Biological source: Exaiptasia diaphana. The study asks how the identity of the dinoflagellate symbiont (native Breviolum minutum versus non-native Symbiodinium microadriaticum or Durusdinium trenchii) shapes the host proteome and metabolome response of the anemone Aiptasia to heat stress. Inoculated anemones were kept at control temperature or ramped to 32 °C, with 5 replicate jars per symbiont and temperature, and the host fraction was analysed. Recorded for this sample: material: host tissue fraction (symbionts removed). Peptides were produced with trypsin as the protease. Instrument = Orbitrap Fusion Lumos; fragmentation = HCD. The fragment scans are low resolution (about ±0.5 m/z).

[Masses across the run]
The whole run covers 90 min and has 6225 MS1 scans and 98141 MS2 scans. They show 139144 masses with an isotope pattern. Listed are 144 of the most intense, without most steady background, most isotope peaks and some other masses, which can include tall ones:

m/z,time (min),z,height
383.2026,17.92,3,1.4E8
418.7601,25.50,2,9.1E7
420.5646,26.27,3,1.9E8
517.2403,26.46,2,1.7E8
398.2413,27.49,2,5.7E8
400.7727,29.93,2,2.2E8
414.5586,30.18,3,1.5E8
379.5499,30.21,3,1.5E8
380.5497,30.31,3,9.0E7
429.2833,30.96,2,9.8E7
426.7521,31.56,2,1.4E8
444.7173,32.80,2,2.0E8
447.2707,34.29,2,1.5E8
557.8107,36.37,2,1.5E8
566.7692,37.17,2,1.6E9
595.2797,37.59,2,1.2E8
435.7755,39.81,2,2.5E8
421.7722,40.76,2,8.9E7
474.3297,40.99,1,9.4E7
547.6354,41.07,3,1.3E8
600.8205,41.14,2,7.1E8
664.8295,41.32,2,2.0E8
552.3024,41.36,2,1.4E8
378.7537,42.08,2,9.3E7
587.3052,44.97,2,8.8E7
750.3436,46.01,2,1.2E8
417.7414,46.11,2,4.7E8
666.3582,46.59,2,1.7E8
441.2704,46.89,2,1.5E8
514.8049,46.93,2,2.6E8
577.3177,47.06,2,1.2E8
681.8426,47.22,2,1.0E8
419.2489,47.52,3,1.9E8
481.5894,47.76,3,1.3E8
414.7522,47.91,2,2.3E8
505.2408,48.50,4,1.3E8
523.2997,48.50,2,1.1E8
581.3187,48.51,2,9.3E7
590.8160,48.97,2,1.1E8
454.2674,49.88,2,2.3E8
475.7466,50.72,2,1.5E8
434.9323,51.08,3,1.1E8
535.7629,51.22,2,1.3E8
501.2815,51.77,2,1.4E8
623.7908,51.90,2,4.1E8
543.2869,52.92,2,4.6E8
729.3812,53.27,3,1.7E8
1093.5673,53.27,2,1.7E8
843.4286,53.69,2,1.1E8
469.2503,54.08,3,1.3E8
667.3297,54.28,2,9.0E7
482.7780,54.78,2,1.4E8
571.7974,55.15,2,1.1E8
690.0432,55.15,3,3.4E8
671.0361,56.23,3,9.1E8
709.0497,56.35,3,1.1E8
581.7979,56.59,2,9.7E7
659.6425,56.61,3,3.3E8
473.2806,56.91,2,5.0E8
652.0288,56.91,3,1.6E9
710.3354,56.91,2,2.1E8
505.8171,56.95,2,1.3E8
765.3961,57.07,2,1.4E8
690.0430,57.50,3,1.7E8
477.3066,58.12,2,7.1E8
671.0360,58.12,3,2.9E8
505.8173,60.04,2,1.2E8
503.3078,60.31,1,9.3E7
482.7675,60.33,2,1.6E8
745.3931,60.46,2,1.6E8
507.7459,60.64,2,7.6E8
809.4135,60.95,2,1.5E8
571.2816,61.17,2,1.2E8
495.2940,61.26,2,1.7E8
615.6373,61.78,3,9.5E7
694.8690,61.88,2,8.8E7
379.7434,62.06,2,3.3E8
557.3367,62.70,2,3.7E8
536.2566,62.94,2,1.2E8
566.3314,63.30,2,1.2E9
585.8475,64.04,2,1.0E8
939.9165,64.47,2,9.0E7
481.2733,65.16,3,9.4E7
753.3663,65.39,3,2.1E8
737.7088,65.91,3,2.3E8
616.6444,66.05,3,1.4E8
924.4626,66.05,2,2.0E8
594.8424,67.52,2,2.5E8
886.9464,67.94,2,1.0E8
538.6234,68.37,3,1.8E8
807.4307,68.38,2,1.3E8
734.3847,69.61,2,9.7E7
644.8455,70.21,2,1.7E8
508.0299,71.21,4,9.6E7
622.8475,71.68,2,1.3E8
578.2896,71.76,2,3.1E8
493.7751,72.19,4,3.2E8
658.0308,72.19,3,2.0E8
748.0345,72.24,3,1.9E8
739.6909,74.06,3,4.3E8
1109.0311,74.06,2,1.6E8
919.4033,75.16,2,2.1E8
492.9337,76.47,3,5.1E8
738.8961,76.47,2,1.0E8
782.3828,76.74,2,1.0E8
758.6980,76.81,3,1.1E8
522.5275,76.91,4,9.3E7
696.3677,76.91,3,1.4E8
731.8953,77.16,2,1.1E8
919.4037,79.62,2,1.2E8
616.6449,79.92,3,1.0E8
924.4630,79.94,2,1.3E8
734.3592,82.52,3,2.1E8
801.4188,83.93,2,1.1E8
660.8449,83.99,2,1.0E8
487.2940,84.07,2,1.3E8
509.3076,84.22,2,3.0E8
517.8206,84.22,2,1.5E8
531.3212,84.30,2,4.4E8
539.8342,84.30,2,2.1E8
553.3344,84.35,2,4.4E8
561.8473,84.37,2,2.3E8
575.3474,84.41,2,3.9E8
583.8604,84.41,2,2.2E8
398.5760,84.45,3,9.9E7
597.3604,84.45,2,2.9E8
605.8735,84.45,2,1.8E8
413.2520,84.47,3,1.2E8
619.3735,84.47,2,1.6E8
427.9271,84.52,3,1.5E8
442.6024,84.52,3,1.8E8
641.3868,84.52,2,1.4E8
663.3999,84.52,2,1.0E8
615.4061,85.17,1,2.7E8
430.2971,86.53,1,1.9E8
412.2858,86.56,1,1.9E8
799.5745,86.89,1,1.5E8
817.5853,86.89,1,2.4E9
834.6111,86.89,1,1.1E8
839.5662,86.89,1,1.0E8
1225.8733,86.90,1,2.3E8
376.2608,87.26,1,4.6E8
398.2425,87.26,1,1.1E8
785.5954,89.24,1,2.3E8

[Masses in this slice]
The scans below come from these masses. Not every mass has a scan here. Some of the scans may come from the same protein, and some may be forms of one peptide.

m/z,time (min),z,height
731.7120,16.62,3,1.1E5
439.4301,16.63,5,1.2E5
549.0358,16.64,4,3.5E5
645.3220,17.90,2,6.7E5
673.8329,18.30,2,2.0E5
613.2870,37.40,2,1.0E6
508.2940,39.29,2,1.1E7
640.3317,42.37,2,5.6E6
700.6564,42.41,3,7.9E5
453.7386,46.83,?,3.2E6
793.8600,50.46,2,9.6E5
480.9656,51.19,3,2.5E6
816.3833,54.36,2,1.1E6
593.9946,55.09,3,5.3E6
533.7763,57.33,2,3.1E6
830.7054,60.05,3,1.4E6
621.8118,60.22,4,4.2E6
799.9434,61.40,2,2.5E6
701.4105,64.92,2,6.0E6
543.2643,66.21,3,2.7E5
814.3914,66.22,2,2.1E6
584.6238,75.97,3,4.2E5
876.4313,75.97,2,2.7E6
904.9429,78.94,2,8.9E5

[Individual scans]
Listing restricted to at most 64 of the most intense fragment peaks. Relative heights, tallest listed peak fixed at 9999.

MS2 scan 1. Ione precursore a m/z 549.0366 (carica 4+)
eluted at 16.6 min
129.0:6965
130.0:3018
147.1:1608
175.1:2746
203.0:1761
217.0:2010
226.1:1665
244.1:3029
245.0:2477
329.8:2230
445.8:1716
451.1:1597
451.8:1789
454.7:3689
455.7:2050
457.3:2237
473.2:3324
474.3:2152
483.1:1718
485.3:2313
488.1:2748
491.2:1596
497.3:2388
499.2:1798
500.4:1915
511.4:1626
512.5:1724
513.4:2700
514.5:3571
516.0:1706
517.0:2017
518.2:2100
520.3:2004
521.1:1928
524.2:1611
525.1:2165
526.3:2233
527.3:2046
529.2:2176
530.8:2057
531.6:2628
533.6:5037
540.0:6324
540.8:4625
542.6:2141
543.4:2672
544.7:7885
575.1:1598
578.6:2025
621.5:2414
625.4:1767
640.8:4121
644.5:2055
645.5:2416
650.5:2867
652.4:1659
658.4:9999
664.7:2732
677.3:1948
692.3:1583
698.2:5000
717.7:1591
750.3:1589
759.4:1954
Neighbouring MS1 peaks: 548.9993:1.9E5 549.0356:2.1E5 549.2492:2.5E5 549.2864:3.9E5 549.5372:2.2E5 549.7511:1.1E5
Labelled peaks: 147.1 (y1); 244.1 (y2); 473.2 (y4); 658.4 (y6); 329.8 (y6++); 759.4 (y7); 457.3 (y9++); 514.5 (y11++); 488.1 (b4); 640.8 (b12++); 717.7 (b14++); 129.0 (y1-H2O); 226.1 (y2-H2O); 217.0 (a2); 544.7 (parent-H2O++++)
Candidate sequences:
* DENEKPKPVEGGPGTGQTKPK (secure)
Source protein: Uncharacterized protein (A0A913XC09)

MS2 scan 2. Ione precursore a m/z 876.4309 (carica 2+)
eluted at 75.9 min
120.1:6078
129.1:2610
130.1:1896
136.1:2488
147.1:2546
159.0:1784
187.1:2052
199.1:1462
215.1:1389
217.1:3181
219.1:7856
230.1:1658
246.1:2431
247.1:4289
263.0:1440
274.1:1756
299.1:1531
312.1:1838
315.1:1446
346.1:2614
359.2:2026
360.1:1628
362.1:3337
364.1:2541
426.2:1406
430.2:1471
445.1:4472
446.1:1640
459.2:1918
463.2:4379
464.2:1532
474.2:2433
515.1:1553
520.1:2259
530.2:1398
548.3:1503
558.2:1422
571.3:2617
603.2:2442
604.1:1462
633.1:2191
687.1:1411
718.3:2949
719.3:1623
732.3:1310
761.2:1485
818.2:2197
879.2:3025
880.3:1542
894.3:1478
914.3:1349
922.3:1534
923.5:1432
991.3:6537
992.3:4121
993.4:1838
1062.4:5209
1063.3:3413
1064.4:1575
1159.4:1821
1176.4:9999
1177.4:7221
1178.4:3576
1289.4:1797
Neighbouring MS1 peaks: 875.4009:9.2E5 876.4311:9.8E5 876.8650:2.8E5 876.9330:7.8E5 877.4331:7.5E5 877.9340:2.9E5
Labelled peaks: 147.1 (y1); 246.1 (y2); 359.2 (y3); 474.2 (y4); 603.2 (y5); 718.3 (y6); 991.3 (y8); 1062.4 (y9); 1176.4 (y10); 1289.4 (y11); 247.1 (b2); 362.1 (b3); 463.2 (b4); 761.2 (b7); 129.1 (y1-H2O); 445.1 (b4-H2O); 558.2 (b5-H2O); 219.1 (a2); 548.3 (a5); 120.1 (imm. F); 446.1 (b4-H2O isotope); 464.2 (b4 isotope); 719.3 (y6 isotope); 992.3 (y8 isotope); 1063.3 (y9 isotope); 1177.4 (y10 isotope)
Candidate sequences:
* VFDTINALC(+57.02)DEDLVK (secure)
Source protein: Hydroxysteroid dehydrogenase-like protein 2 (A0A913X6L5)

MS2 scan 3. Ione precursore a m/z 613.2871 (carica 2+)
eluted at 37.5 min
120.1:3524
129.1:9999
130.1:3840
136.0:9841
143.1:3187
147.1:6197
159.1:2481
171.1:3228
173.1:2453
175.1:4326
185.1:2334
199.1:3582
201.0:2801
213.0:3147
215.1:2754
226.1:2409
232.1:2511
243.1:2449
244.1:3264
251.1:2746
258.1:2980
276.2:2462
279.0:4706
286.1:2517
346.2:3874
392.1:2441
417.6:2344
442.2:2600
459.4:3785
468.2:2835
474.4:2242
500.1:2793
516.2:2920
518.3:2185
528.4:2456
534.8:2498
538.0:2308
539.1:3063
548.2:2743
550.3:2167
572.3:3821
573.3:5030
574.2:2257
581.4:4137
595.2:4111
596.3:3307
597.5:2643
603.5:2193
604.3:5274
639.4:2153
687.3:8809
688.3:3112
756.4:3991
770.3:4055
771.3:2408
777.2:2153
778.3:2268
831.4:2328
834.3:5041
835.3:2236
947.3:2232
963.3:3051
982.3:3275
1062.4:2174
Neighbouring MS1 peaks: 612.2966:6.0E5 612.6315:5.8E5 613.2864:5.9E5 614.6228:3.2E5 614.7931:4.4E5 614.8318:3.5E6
Labelled peaks: 175.1 (y1); 232.1 (y2); 346.2 (y3); 459.4 (y4); 573.3 (y5); 687.3 (y6); 834.3 (y7); 417.6 (y7++); 947.3 (y8); 474.4 (y8++); 1062.4 (y9); 279.0 (b2); 392.1 (b3); 539.1 (b4); 215.1 (y2-NH3); 442.2 (y4-NH3); 251.1 (a2); 604.3 (parent-H2O++); 574.2 (y5 isotope); 688.3 (y6 isotope); 835.3 (y7 isotope)
Candidate sequences:
* YDLM(+15.99)NNINGR (secure)
Source protein: Hydroxysteroid dehydrogenase-like protein 2 (A0A913X6L5)

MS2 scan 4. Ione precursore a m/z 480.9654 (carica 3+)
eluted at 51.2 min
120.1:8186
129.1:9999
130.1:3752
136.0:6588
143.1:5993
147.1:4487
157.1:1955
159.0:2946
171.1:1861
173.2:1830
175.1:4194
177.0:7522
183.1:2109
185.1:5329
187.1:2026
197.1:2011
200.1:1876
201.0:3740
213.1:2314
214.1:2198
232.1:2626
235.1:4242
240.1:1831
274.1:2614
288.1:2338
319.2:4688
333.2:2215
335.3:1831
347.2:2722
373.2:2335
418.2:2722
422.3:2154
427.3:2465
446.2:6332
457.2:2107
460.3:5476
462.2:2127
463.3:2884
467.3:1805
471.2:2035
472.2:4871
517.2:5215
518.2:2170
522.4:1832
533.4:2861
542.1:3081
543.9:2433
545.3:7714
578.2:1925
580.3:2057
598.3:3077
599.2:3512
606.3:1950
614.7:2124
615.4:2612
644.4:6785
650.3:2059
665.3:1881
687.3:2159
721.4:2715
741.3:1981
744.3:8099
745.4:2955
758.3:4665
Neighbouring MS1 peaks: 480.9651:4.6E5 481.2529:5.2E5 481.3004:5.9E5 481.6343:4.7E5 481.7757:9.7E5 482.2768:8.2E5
Labelled peaks: 147.1 (y1); 347.2 (y3); 460.3 (y4); 517.2 (y5); 687.3 (y7); 744.3 (y8); 422.3 (y9++); 614.7 (y12++); 213.1 (b2); 171.1 (b3++); 235.1 (b4++); 598.3 (b5); 129.1 (y1-H2O); 580.3 (b5-H2O); 185.1 (a2); 518.2 (y5 isotope); 745.4 (y8 isotope)
Candidate sequences:
* VIKQEVGGLGISIK (secure)
Source protein: Beta-1-syntrophin (A0A913WUK0)

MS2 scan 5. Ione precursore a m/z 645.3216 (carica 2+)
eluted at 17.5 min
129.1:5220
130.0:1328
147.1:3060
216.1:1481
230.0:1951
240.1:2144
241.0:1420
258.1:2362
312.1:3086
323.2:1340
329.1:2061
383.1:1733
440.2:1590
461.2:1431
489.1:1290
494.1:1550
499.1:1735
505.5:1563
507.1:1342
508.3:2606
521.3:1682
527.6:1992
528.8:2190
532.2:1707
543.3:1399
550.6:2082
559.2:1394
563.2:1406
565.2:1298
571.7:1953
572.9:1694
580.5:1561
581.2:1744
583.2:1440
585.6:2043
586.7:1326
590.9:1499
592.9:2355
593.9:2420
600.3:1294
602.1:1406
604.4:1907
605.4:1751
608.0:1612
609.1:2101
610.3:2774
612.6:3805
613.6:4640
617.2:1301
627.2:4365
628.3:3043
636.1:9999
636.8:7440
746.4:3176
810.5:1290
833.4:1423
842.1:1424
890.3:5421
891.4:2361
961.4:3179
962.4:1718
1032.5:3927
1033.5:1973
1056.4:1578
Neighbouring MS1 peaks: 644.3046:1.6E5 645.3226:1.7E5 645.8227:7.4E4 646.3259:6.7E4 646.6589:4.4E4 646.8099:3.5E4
Labelled peaks: 147.1 (y1); 461.2 (y5); 323.2 (y7++); 746.4 (y8); 833.4 (y9); 890.3 (y10); 961.4 (y11); 1032.5 (y12); 581.2 (y13++); 258.1 (b2); 329.1 (b3); 240.1 (b2-H2O); 312.1 (b3-NH3); 383.1 (b4-NH3); 440.2 (b5-NH3); 627.2 (b7-H2O); 230.0 (a2); 617.2 (a7); 636.1 (parent-H2O++); 891.4 (y10 isotope); 962.4 (y11 isotope); 1033.5 (y12 isotope)
Candidate sequences:
* QEAAGSTPSGSVAK (secure)
Source protein: Hydroxysteroid dehydrogenase-like protein 2 (A0A913X6L5)

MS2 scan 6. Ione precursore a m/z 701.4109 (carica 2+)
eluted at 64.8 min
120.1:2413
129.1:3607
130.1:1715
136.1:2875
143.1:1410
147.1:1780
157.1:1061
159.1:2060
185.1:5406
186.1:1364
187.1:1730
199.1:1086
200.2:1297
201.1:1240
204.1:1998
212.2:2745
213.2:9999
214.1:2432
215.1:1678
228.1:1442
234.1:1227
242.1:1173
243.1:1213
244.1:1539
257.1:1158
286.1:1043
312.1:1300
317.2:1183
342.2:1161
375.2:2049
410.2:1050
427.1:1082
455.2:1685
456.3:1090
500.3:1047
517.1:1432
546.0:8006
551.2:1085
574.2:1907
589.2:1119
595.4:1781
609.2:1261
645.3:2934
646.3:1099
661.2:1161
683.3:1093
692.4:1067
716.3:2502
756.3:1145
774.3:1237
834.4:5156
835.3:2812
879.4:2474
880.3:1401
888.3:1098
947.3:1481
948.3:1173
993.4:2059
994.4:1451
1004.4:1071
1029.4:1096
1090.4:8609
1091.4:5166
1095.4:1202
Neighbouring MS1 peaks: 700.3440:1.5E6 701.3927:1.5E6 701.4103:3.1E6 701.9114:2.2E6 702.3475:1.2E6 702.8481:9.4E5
Labelled peaks: 147.1 (y1); 204.1 (y2); 317.2 (y3); 517.1 (y5); 574.2 (y6); 645.3 (y7); 716.3 (y8); 879.4 (y9); 993.4 (y10); 1090.4 (y11); 546.0 (y11++); 595.4 (y12++); 213.2 (b2); 312.1 (b3); 129.1 (y1-H2O); 187.1 (y2-NH3); 500.3 (y5-NH3); 185.1 (a2); 692.4 (parent-H2O++); 136.1 (imm. Y); 646.3 (y7 isotope); 880.3 (y9 isotope); 994.4 (y10 isotope); 1091.4 (y11 isotope)
Candidate sequences:
* VLVPNYAAGSIIGK (secure)
Source protein: K Homology domain-containing protein (A0A913X0I8)

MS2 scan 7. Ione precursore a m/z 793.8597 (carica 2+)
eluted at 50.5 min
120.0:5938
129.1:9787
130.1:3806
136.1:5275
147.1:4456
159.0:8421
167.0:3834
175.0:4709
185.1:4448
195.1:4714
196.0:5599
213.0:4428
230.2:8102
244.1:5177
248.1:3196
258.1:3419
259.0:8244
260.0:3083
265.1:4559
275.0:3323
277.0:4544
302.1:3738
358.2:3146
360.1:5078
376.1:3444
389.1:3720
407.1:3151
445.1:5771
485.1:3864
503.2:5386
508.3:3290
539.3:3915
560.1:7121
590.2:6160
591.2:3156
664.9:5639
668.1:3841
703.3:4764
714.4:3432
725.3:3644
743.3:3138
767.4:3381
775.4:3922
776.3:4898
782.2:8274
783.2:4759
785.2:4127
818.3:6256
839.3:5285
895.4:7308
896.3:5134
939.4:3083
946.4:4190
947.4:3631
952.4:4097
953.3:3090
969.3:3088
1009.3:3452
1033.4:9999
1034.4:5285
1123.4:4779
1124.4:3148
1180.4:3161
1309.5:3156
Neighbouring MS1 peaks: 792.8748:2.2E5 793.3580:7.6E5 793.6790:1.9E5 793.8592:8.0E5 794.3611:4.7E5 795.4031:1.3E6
Labelled peaks: 175.0 (y1); 360.1 (y3); 590.2 (y5); 703.3 (y6); 818.3 (y7); 946.4 (y8); 1033.4 (y9); 1180.4 (y10); 407.1 (b4); 275.0 (b2-H2O); 389.1 (b4-H2O); 265.1 (a2); 120.0 (imm. F); 136.1 (imm. Y); 591.2 (y5 isotope); 1034.4 (y9 isotope)
Candidate sequences:
* EYGGFSQDITEGQR (secure)
Source protein: Class II aldolase/adducin N-terminal domain-containing protein (A0A913YB52)

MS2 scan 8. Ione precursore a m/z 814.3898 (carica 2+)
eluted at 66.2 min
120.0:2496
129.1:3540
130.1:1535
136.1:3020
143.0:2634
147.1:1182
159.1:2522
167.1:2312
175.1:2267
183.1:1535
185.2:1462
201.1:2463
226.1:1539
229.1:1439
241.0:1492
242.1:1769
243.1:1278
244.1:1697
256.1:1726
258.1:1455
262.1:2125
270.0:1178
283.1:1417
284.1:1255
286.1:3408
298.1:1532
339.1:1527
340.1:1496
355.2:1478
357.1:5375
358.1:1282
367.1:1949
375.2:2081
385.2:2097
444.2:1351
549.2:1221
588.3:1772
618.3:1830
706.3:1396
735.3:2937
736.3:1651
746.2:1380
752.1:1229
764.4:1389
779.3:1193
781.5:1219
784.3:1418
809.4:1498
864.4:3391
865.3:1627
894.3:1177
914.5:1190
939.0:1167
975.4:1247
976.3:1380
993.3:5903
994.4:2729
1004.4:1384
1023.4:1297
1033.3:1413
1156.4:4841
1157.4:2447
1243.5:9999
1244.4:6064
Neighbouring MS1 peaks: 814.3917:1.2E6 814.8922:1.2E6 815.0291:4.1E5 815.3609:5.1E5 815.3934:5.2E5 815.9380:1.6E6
Labelled peaks: 175.1 (y1); 262.1 (y2); 375.2 (y3); 588.3 (y5); 735.3 (y6); 864.4 (y7); 993.3 (y8); 1156.4 (y9); 1243.5 (y10); 229.1 (b4); 286.1 (b5); 385.2 (b6); 764.4 (b9); 244.1 (y2-H2O); 975.4 (y8-H2O); 367.1 (b6-H2O); 746.2 (b9-H2O); 201.1 (a4); 258.1 (a5); 444.2 (a7); 357.1 (a6 or y3-H2O); 120.0 (imm. F); 136.1 (imm. Y); 736.3 (y6 isotope); 865.3 (y7 isotope); 994.4 (y8 isotope); 1157.4 (y9 isotope); 1244.4 (y10 isotope)
Candidate sequences:
* GGGGGVSYEEFNVLSR (secure)
Source protein: EF-hand domain-containing protein (A0A913XZF1)

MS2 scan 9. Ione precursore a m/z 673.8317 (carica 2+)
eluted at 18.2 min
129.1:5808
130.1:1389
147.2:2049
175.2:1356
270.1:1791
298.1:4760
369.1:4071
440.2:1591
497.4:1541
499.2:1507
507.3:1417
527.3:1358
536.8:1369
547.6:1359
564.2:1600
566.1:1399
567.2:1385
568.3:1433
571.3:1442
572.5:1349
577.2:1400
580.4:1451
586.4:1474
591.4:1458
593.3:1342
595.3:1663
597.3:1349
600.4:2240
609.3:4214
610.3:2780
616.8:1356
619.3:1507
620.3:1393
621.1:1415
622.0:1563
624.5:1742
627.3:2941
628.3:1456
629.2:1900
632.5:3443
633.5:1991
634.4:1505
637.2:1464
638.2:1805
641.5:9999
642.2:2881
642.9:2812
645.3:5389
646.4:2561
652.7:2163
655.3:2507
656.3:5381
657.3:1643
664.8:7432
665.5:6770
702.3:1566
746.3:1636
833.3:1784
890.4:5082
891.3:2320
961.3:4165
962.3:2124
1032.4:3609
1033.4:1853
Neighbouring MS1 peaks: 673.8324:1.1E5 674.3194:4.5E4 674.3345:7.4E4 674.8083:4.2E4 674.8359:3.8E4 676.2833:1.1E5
Compared with scan 5, the neutral mass is about 57.02 Da heavier. Recurring here: scan 5's y1, y8, y9, y10, y11 and y12.
Labelled peaks: 147.2 (y1); 645.3 (y7); 746.3 (y8); 833.3 (y9); 890.4 (y10); 961.3 (y11); 1032.4 (y12); 702.3 (b7); 627.3 (y7-H2O); 298.1 (b2-NH3); 369.1 (b3-NH3); 440.2 (b4-NH3); 664.8 (parent-H2O++); 646.4 (y7 isotope); 891.3 (y10 isotope); 962.3 (y11 isotope); 1033.4 (y12 isotope)
Candidate sequences:
* QE(+57.02)AAGSTPSGSVAK (uncertain)
* (+57.02)-QEAAGSTPSGSVAK (outside chance)
Source protein: Hydroxysteroid dehydrogenase-like protein 2 (A0A913X6L5)

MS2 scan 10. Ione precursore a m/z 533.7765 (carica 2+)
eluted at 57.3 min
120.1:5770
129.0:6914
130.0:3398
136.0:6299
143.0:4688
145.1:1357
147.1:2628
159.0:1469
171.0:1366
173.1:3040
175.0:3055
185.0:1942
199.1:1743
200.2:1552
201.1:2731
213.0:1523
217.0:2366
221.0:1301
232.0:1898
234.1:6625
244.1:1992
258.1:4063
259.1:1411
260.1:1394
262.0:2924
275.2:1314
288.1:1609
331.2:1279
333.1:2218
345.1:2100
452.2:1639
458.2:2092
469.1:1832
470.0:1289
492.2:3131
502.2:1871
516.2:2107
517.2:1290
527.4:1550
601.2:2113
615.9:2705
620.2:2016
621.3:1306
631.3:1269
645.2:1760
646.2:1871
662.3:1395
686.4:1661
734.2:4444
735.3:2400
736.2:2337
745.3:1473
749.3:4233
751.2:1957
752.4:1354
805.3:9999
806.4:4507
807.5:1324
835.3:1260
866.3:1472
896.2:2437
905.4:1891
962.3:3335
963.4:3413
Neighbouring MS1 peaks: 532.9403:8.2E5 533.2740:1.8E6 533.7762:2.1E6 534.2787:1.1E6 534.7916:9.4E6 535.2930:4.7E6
Labelled peaks: 175.0 (y1); 232.0 (y2); 345.1 (y3); 492.2 (y4); 620.2 (y5); 734.2 (y6); 805.3 (y7); 262.0 (b2); 333.1 (b3); 835.3 (b7); 234.1 (a2); 120.1 (imm. F); 735.3 (y6 isotope); 806.4 (y7 isotope)
Candidate sequences:
* NFANQFLGR (probable)
Source protein: VWFA domain-containing protein (A0A913YRI7)

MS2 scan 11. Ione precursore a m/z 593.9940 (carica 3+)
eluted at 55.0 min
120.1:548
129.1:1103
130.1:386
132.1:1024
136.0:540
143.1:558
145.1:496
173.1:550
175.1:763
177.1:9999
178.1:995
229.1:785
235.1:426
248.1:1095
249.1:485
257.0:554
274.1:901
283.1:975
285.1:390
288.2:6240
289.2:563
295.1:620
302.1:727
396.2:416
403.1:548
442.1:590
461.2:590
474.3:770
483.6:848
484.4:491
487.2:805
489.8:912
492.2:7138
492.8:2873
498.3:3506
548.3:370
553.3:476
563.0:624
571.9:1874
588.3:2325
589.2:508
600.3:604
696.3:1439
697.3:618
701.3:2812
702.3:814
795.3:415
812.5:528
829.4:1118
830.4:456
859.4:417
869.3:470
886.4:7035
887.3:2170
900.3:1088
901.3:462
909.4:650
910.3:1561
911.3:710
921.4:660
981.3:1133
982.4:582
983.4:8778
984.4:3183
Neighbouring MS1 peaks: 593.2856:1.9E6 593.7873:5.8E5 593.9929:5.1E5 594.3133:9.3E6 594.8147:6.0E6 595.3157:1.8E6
Labelled peaks: 553.3 (y5); 921.4 (y9); 173.1 (b2); 302.1 (b3); 859.4 (b8); 696.3 (b13++); 129.1 (y1-H2O); 498.3 (b10-H2O++); 274.1 (a3); 588.3 (parent-H2O+++); 136.0 (imm. Y)
Candidate sequences:
* TAEPHPLLPGTIYTAAK (probable)
Source protein: Hydroxysteroid dehydrogenase-like protein 2 (A0A913X6L5)

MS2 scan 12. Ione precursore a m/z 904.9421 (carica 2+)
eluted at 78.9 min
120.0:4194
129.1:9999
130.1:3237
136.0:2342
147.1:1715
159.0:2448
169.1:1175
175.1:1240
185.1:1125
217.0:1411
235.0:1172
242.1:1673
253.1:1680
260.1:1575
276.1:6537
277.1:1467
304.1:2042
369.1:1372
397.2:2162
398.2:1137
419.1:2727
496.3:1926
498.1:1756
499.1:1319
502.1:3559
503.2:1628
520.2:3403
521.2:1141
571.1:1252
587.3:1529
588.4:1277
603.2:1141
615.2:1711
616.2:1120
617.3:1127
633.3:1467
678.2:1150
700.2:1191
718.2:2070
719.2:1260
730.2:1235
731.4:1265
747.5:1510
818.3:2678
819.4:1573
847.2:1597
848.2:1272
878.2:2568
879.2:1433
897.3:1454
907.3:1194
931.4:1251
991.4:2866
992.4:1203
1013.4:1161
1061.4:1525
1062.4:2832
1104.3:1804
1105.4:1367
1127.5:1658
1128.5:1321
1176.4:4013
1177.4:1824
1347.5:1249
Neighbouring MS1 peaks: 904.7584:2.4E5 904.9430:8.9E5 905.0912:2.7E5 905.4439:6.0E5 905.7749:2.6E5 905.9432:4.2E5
Compared with scan 2, this peptide measures about 57.02 Da heavier. Recurring here: that scan's y1, y5, y6, y8, y9 and y10. Shifted by that mass: that scan's b2 to 304.1, b3 to 419.1, b4 to 520.2, b7 to 818.3.
Labelled peaks: 147.1 (y1); 603.2 (y5); 718.2 (y6); 878.2 (y7); 991.4 (y8); 496.3 (y8++); 1062.4 (y9); 1176.4 (y10); 304.1 (b2); 419.1 (b3); 520.2 (b4); 633.3 (b5); 747.5 (b6); 818.3 (b7); 931.4 (b8); 700.2 (y6-H2O); 502.1 (b4-H2O); 615.2 (b5-H2O); 730.2 (b6-NH3); 129.1 (a1); 276.1 (a2); 120.0 (imm. F); 503.2 (b4-H2O isotope); 521.2 (b4 isotope); 819.4 (b7 isotope); 879.2 (y7 isotope); 992.4 (y8 isotope); 1177.4 (y10 isotope)
Candidate sequences:
* (+57.02)-VFDTINALC(+57.02)DEDLVK (favoured)
Source protein: Hydroxysteroid dehydrogenase-like protein 2 (A0A913X6L5), if the peptide is right

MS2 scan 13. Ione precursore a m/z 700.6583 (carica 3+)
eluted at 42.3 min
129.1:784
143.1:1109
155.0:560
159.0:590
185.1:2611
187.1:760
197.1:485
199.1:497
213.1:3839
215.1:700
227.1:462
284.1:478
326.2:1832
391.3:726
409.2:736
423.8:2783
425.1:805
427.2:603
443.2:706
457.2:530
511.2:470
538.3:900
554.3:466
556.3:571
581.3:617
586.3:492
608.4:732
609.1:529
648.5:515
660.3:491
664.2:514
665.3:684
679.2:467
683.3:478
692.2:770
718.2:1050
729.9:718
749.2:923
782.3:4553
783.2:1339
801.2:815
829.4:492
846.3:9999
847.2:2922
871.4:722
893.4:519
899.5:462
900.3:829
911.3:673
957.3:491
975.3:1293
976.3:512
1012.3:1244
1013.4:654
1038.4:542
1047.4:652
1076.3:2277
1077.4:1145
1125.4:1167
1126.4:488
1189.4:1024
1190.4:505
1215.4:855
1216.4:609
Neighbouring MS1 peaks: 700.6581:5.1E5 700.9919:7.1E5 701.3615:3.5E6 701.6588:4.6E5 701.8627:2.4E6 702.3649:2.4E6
Labelled peaks: 664.2 (y6); 801.2 (y7); 900.3 (y8); 1047.4 (y9); 1215.4 (y11); 608.4 (y11++); 665.3 (y12++); 729.9 (y13++); 871.4 (y16++); 155.0 (b2-H2O); 284.1 (b3-H2O); 1216.4 (y11 isotope)
Candidate sequences:
* ATEGPSVENPAFVHDEGESK (probable)
Source protein: Uncharacterized protein (A0A913X7X5)

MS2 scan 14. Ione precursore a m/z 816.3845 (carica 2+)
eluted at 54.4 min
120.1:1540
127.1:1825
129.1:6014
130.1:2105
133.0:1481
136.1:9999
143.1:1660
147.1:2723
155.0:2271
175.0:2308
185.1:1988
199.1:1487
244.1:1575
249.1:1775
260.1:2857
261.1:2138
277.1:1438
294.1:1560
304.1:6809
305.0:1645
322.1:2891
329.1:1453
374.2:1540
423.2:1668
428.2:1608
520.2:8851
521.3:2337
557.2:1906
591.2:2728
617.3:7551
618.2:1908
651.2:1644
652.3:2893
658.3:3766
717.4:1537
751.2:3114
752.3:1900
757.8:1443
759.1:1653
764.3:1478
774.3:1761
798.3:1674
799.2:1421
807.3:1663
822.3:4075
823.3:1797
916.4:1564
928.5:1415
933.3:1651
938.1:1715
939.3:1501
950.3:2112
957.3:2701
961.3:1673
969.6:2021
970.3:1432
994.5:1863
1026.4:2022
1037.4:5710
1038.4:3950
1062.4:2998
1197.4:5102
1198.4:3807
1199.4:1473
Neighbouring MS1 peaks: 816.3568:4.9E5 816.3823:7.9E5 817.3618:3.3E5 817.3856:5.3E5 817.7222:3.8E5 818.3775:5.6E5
Labelled peaks: 147.1 (y1); 260.1 (y2); 423.2 (y3); 520.2 (y4); 591.2 (y5); 751.2 (y6); 822.3 (y7); 950.3 (y8); 1037.4 (y9); 1197.4 (y10); 322.1 (b3); 129.1 (y1-H2O); 304.1 (b3-H2O); 294.1 (a3); 807.3 (parent-H2O++); 136.1 (imm. Y); 521.3 (y4 isotope); 752.3 (y6 isotope); 823.3 (y7 isotope); 1038.4 (y9 isotope); 1198.4 (y10 isotope)
Candidate sequences:
* GTYLC(+57.02)SQAC(+57.02)APYLK (secure)
Source protein: Hydroxysteroid dehydrogenase-like protein 2 (A0A913X6L5)

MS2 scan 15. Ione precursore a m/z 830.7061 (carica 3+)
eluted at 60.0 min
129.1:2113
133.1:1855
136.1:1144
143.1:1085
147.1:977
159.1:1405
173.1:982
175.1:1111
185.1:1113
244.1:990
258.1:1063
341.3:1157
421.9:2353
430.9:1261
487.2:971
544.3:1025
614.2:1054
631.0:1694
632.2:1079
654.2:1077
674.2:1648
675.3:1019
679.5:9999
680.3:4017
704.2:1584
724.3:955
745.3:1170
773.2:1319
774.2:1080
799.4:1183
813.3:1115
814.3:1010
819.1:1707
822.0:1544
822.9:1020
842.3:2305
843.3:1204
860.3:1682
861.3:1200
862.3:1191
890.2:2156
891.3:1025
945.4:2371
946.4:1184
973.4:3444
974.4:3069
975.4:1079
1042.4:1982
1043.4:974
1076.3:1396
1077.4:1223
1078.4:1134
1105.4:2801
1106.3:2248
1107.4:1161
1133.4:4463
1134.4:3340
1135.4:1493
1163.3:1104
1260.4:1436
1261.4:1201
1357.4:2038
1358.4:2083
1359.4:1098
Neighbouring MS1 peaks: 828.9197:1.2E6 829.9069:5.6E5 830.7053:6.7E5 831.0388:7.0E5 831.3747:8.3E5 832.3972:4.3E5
Labelled peaks: 147.1 (y1); 244.1 (y4++); 544.3 (y5); 704.2 (y6); 819.1 (y7); 890.2 (y8); 1076.3 (y9); 1163.3 (y10); 1260.4 (y11); 631.0 (y11++); 1357.4 (y12); 679.5 (y12++); 136.1 (b3++); 674.2 (b7); 773.2 (b8); 860.3 (b9); 973.4 (b10); 1133.4 (b11); 842.3 (b9-H2O); 945.4 (a10); 258.1 (y2-H2O or b6++); 487.2 (y4 or b10++); 159.1 (imm. W); 861.3 (b9 isotope); 891.3 (y8 isotope); 1134.4 (b11 isotope); 1261.4 (y11 isotope); 1358.4 (y12 isotope)
Candidate sequences:
* RGGSVGC(+57.02)VSLC(+57.02)PPSWADC(+57.02)GPNEK (secure)
Source protein: Uncharacterized protein (A0A913XKG7)

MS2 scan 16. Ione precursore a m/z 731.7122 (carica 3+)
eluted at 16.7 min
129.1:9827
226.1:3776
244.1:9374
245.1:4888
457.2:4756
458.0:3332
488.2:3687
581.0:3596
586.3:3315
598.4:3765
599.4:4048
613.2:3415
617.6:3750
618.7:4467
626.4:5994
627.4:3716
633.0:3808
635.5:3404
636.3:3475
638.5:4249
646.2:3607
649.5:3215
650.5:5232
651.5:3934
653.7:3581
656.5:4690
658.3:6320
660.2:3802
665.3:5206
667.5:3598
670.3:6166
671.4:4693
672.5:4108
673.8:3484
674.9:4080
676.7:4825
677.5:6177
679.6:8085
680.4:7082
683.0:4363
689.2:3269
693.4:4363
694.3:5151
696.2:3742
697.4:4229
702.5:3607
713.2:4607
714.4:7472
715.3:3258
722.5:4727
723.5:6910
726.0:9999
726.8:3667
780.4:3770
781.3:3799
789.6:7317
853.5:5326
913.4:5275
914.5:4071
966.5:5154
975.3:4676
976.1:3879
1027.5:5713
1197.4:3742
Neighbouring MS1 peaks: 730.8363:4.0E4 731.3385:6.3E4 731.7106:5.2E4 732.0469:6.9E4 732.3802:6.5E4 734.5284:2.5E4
Same neutral mass as scan 1, at another charge and at about the same time. Shared peaks include that scan's b4, y2 and y6.
Labelled peaks: 244.1 (y2); 658.3 (y6); 913.4 (y9); 1027.5 (y11); 676.7 (y14++); 789.6 (y16++); 853.5 (y17++); 488.2 (b4); 713.2 (b6); 689.2 (b13++); 226.1 (y2-H2O); 975.3 (y19++ or b19++); 726.0 (parent-H2O+++)
Candidate sequences:
* DENEKPKPVEGGPGTGQTKPK (secure)
Source protein: Uncharacterized protein (A0A913XC09)

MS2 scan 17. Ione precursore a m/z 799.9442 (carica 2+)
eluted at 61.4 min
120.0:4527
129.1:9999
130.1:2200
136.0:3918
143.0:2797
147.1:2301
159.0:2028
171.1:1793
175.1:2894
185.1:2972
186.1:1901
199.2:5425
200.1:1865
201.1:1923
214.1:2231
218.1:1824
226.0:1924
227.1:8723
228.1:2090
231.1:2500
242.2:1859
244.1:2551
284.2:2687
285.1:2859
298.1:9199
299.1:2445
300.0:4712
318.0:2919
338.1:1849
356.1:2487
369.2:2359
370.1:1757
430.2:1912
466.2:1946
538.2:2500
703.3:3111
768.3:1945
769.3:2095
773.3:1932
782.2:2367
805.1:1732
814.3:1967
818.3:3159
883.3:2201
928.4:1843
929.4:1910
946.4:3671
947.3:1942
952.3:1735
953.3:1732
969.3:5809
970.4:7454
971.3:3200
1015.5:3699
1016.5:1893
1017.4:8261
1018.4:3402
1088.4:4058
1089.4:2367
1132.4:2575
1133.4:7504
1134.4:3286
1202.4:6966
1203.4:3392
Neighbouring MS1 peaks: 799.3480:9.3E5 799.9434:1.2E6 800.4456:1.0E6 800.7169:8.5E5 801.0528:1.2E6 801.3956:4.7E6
Labelled peaks: 147.1 (y1); 218.1 (y2); 430.2 (y4); 703.3 (y7); 818.3 (y8); 946.4 (y9); 1017.4 (y10); 1088.4 (y11); 1202.4 (y12); 227.1 (b2); 298.1 (b3); 201.1 (y2-NH3); 928.4 (y9-H2O); 929.4 (y9-NH3); 199.2 (a2); 369.2 (a4); 947.3 (y9 isotope); 1018.4 (y10 isotope); 1089.4 (y11 isotope); 1203.4 (y12 isotope)
Candidate sequences:
* ILAVNAAQDSADLVAK (secure)
Source protein: T-complex protein 1 subunit alpha (A0A913WX05)

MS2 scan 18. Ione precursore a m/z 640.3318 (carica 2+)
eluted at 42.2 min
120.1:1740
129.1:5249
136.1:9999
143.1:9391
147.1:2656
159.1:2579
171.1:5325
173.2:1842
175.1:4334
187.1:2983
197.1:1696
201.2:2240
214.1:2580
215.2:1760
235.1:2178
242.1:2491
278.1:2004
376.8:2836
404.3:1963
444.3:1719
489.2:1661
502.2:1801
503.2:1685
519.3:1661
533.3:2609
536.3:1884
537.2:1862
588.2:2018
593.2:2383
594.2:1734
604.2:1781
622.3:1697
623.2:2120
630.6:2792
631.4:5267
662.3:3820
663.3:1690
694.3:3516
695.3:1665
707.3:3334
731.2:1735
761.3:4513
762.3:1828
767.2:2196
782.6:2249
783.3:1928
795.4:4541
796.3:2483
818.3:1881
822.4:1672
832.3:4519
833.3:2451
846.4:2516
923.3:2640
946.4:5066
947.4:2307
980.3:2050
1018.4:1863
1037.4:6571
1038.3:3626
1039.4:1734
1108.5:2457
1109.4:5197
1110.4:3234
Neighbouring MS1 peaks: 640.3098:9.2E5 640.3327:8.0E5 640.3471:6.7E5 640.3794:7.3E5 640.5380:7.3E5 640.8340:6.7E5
Labelled peaks: 147.1 (y1); 404.3 (y4); 533.3 (y5); 662.3 (y6); 761.3 (y7); 832.3 (y8); 946.4 (y9); 1109.4 (y10); 171.1 (b2); 129.1 (y1-H2O); 502.2 (b5-NH3); 143.1 (a2); 631.4 (parent-H2O++); 136.1 (imm. Y); 663.3 (y6 isotope); 762.3 (y7 isotope); 833.3 (y8 isotope); 947.4 (y9 isotope); 1110.4 (y10 isotope)
Candidate sequences:
* AVYNAVEEGVTK (secure)
Source protein: Hydroxysteroid dehydrogenase-like protein 2 (A0A913X6L5)

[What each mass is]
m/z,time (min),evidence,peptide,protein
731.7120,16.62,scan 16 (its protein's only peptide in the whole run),DENEKPKPVEGGPGTGQTKPK,Uncharacterized protein (A0A913XC09) (rests on one peptide)
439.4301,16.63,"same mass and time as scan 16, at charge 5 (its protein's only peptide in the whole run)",DENEKPKPVEGGPGTGQTKPK,Uncharacterized protein (A0A913XC09) (rests on one peptide)
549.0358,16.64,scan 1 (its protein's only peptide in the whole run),DENEKPKPVEGGPGTGQTKPK,Uncharacterized protein (A0A913XC09) (rests on one peptide)
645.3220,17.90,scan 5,QEAAGSTPSGSVAK,Hydroxysteroid dehydrogenase-like protein 2 (A0A913X6L5)
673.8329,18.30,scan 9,QE(+57.02)AAGSTPSGSVAK (site uncertain),Hydroxysteroid dehydrogenase-like protein 2 (A0A913X6L5)
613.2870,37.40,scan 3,YDLM(+15.99)NNINGR,Hydroxysteroid dehydrogenase-like protein 2 (A0A913X6L5)
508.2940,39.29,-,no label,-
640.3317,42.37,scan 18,AVYNAVEEGVTK,Hydroxysteroid dehydrogenase-like protein 2 (A0A913X6L5)
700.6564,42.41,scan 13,ATEGPSVENPAFVHDEGESK,Uncharacterized protein (A0A913X7X5)
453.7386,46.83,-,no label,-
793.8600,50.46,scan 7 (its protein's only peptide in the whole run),EYGGFSQDITEGQR,Class II aldolase/adducin N-terminal domain-containing protein (A0A913YB52) (rests on one peptide)
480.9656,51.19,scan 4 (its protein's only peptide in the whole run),VIKQEVGGLGISIK,Beta-1-syntrophin (A0A913WUK0) (rests on one peptide)
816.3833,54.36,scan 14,GTYLC(+57.02)SQAC(+57.02)APYLK,Hydroxysteroid dehydrogenase-like protein 2 (A0A913X6L5)
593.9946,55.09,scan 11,TAEPHPLLPGTIYTAAK,Hydroxysteroid dehydrogenase-like protein 2 (A0A913X6L5)
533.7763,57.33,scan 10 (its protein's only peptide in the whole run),NFANQFLGR,VWFA domain-containing protein (A0A913YRI7) (rests on one peptide)
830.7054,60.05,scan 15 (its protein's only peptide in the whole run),RGGSVGC(+57.02)VSLC(+57.02)PPSWADC(+57.02)GPNEK,Uncharacterized protein (A0A913XKG7) (rests on one peptide)
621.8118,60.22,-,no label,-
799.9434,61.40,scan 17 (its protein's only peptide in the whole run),ILAVNAAQDSADLVAK,T-complex protein 1 subunit alpha (A0A913WX05) (rests on one peptide)
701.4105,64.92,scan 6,VLVPNYAAGSIIGK,K Homology domain-containing protein (A0A913X0I8)
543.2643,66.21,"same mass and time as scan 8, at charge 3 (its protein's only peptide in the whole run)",GGGGGVSYEEFNVLSR,EF-hand domain-containing protein (A0A913XZF1) (rests on one peptide)
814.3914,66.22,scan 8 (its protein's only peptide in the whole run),GGGGGVSYEEFNVLSR,EF-hand domain-containing protein (A0A913XZF1) (rests on one peptide)
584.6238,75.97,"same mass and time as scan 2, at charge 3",VFDTINALC(+57.02)DEDLVK,Hydroxysteroid dehydrogenase-like protein 2 (A0A913X6L5)
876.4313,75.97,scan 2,VFDTINALC(+57.02)DEDLVK,Hydroxysteroid dehydrogenase-like protein 2 (A0A913X6L5)
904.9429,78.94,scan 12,(+57.02)-VFDTINALC(+57.02)DEDLVK (uncertain),"Hydroxysteroid dehydrogenase-like protein 2 (A0A913X6L5), if the peptide is right"

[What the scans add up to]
- Scans 2, 3, 5, 9, 11, 14 and 18: 6 peptides of Hydroxysteroid dehydrogenase-like protein 2 (A0A913X6L5). These scans cover residues 42-58, 79-90, 117-140 and 293-321 of its 413 residues. Scan 12 may belong here too.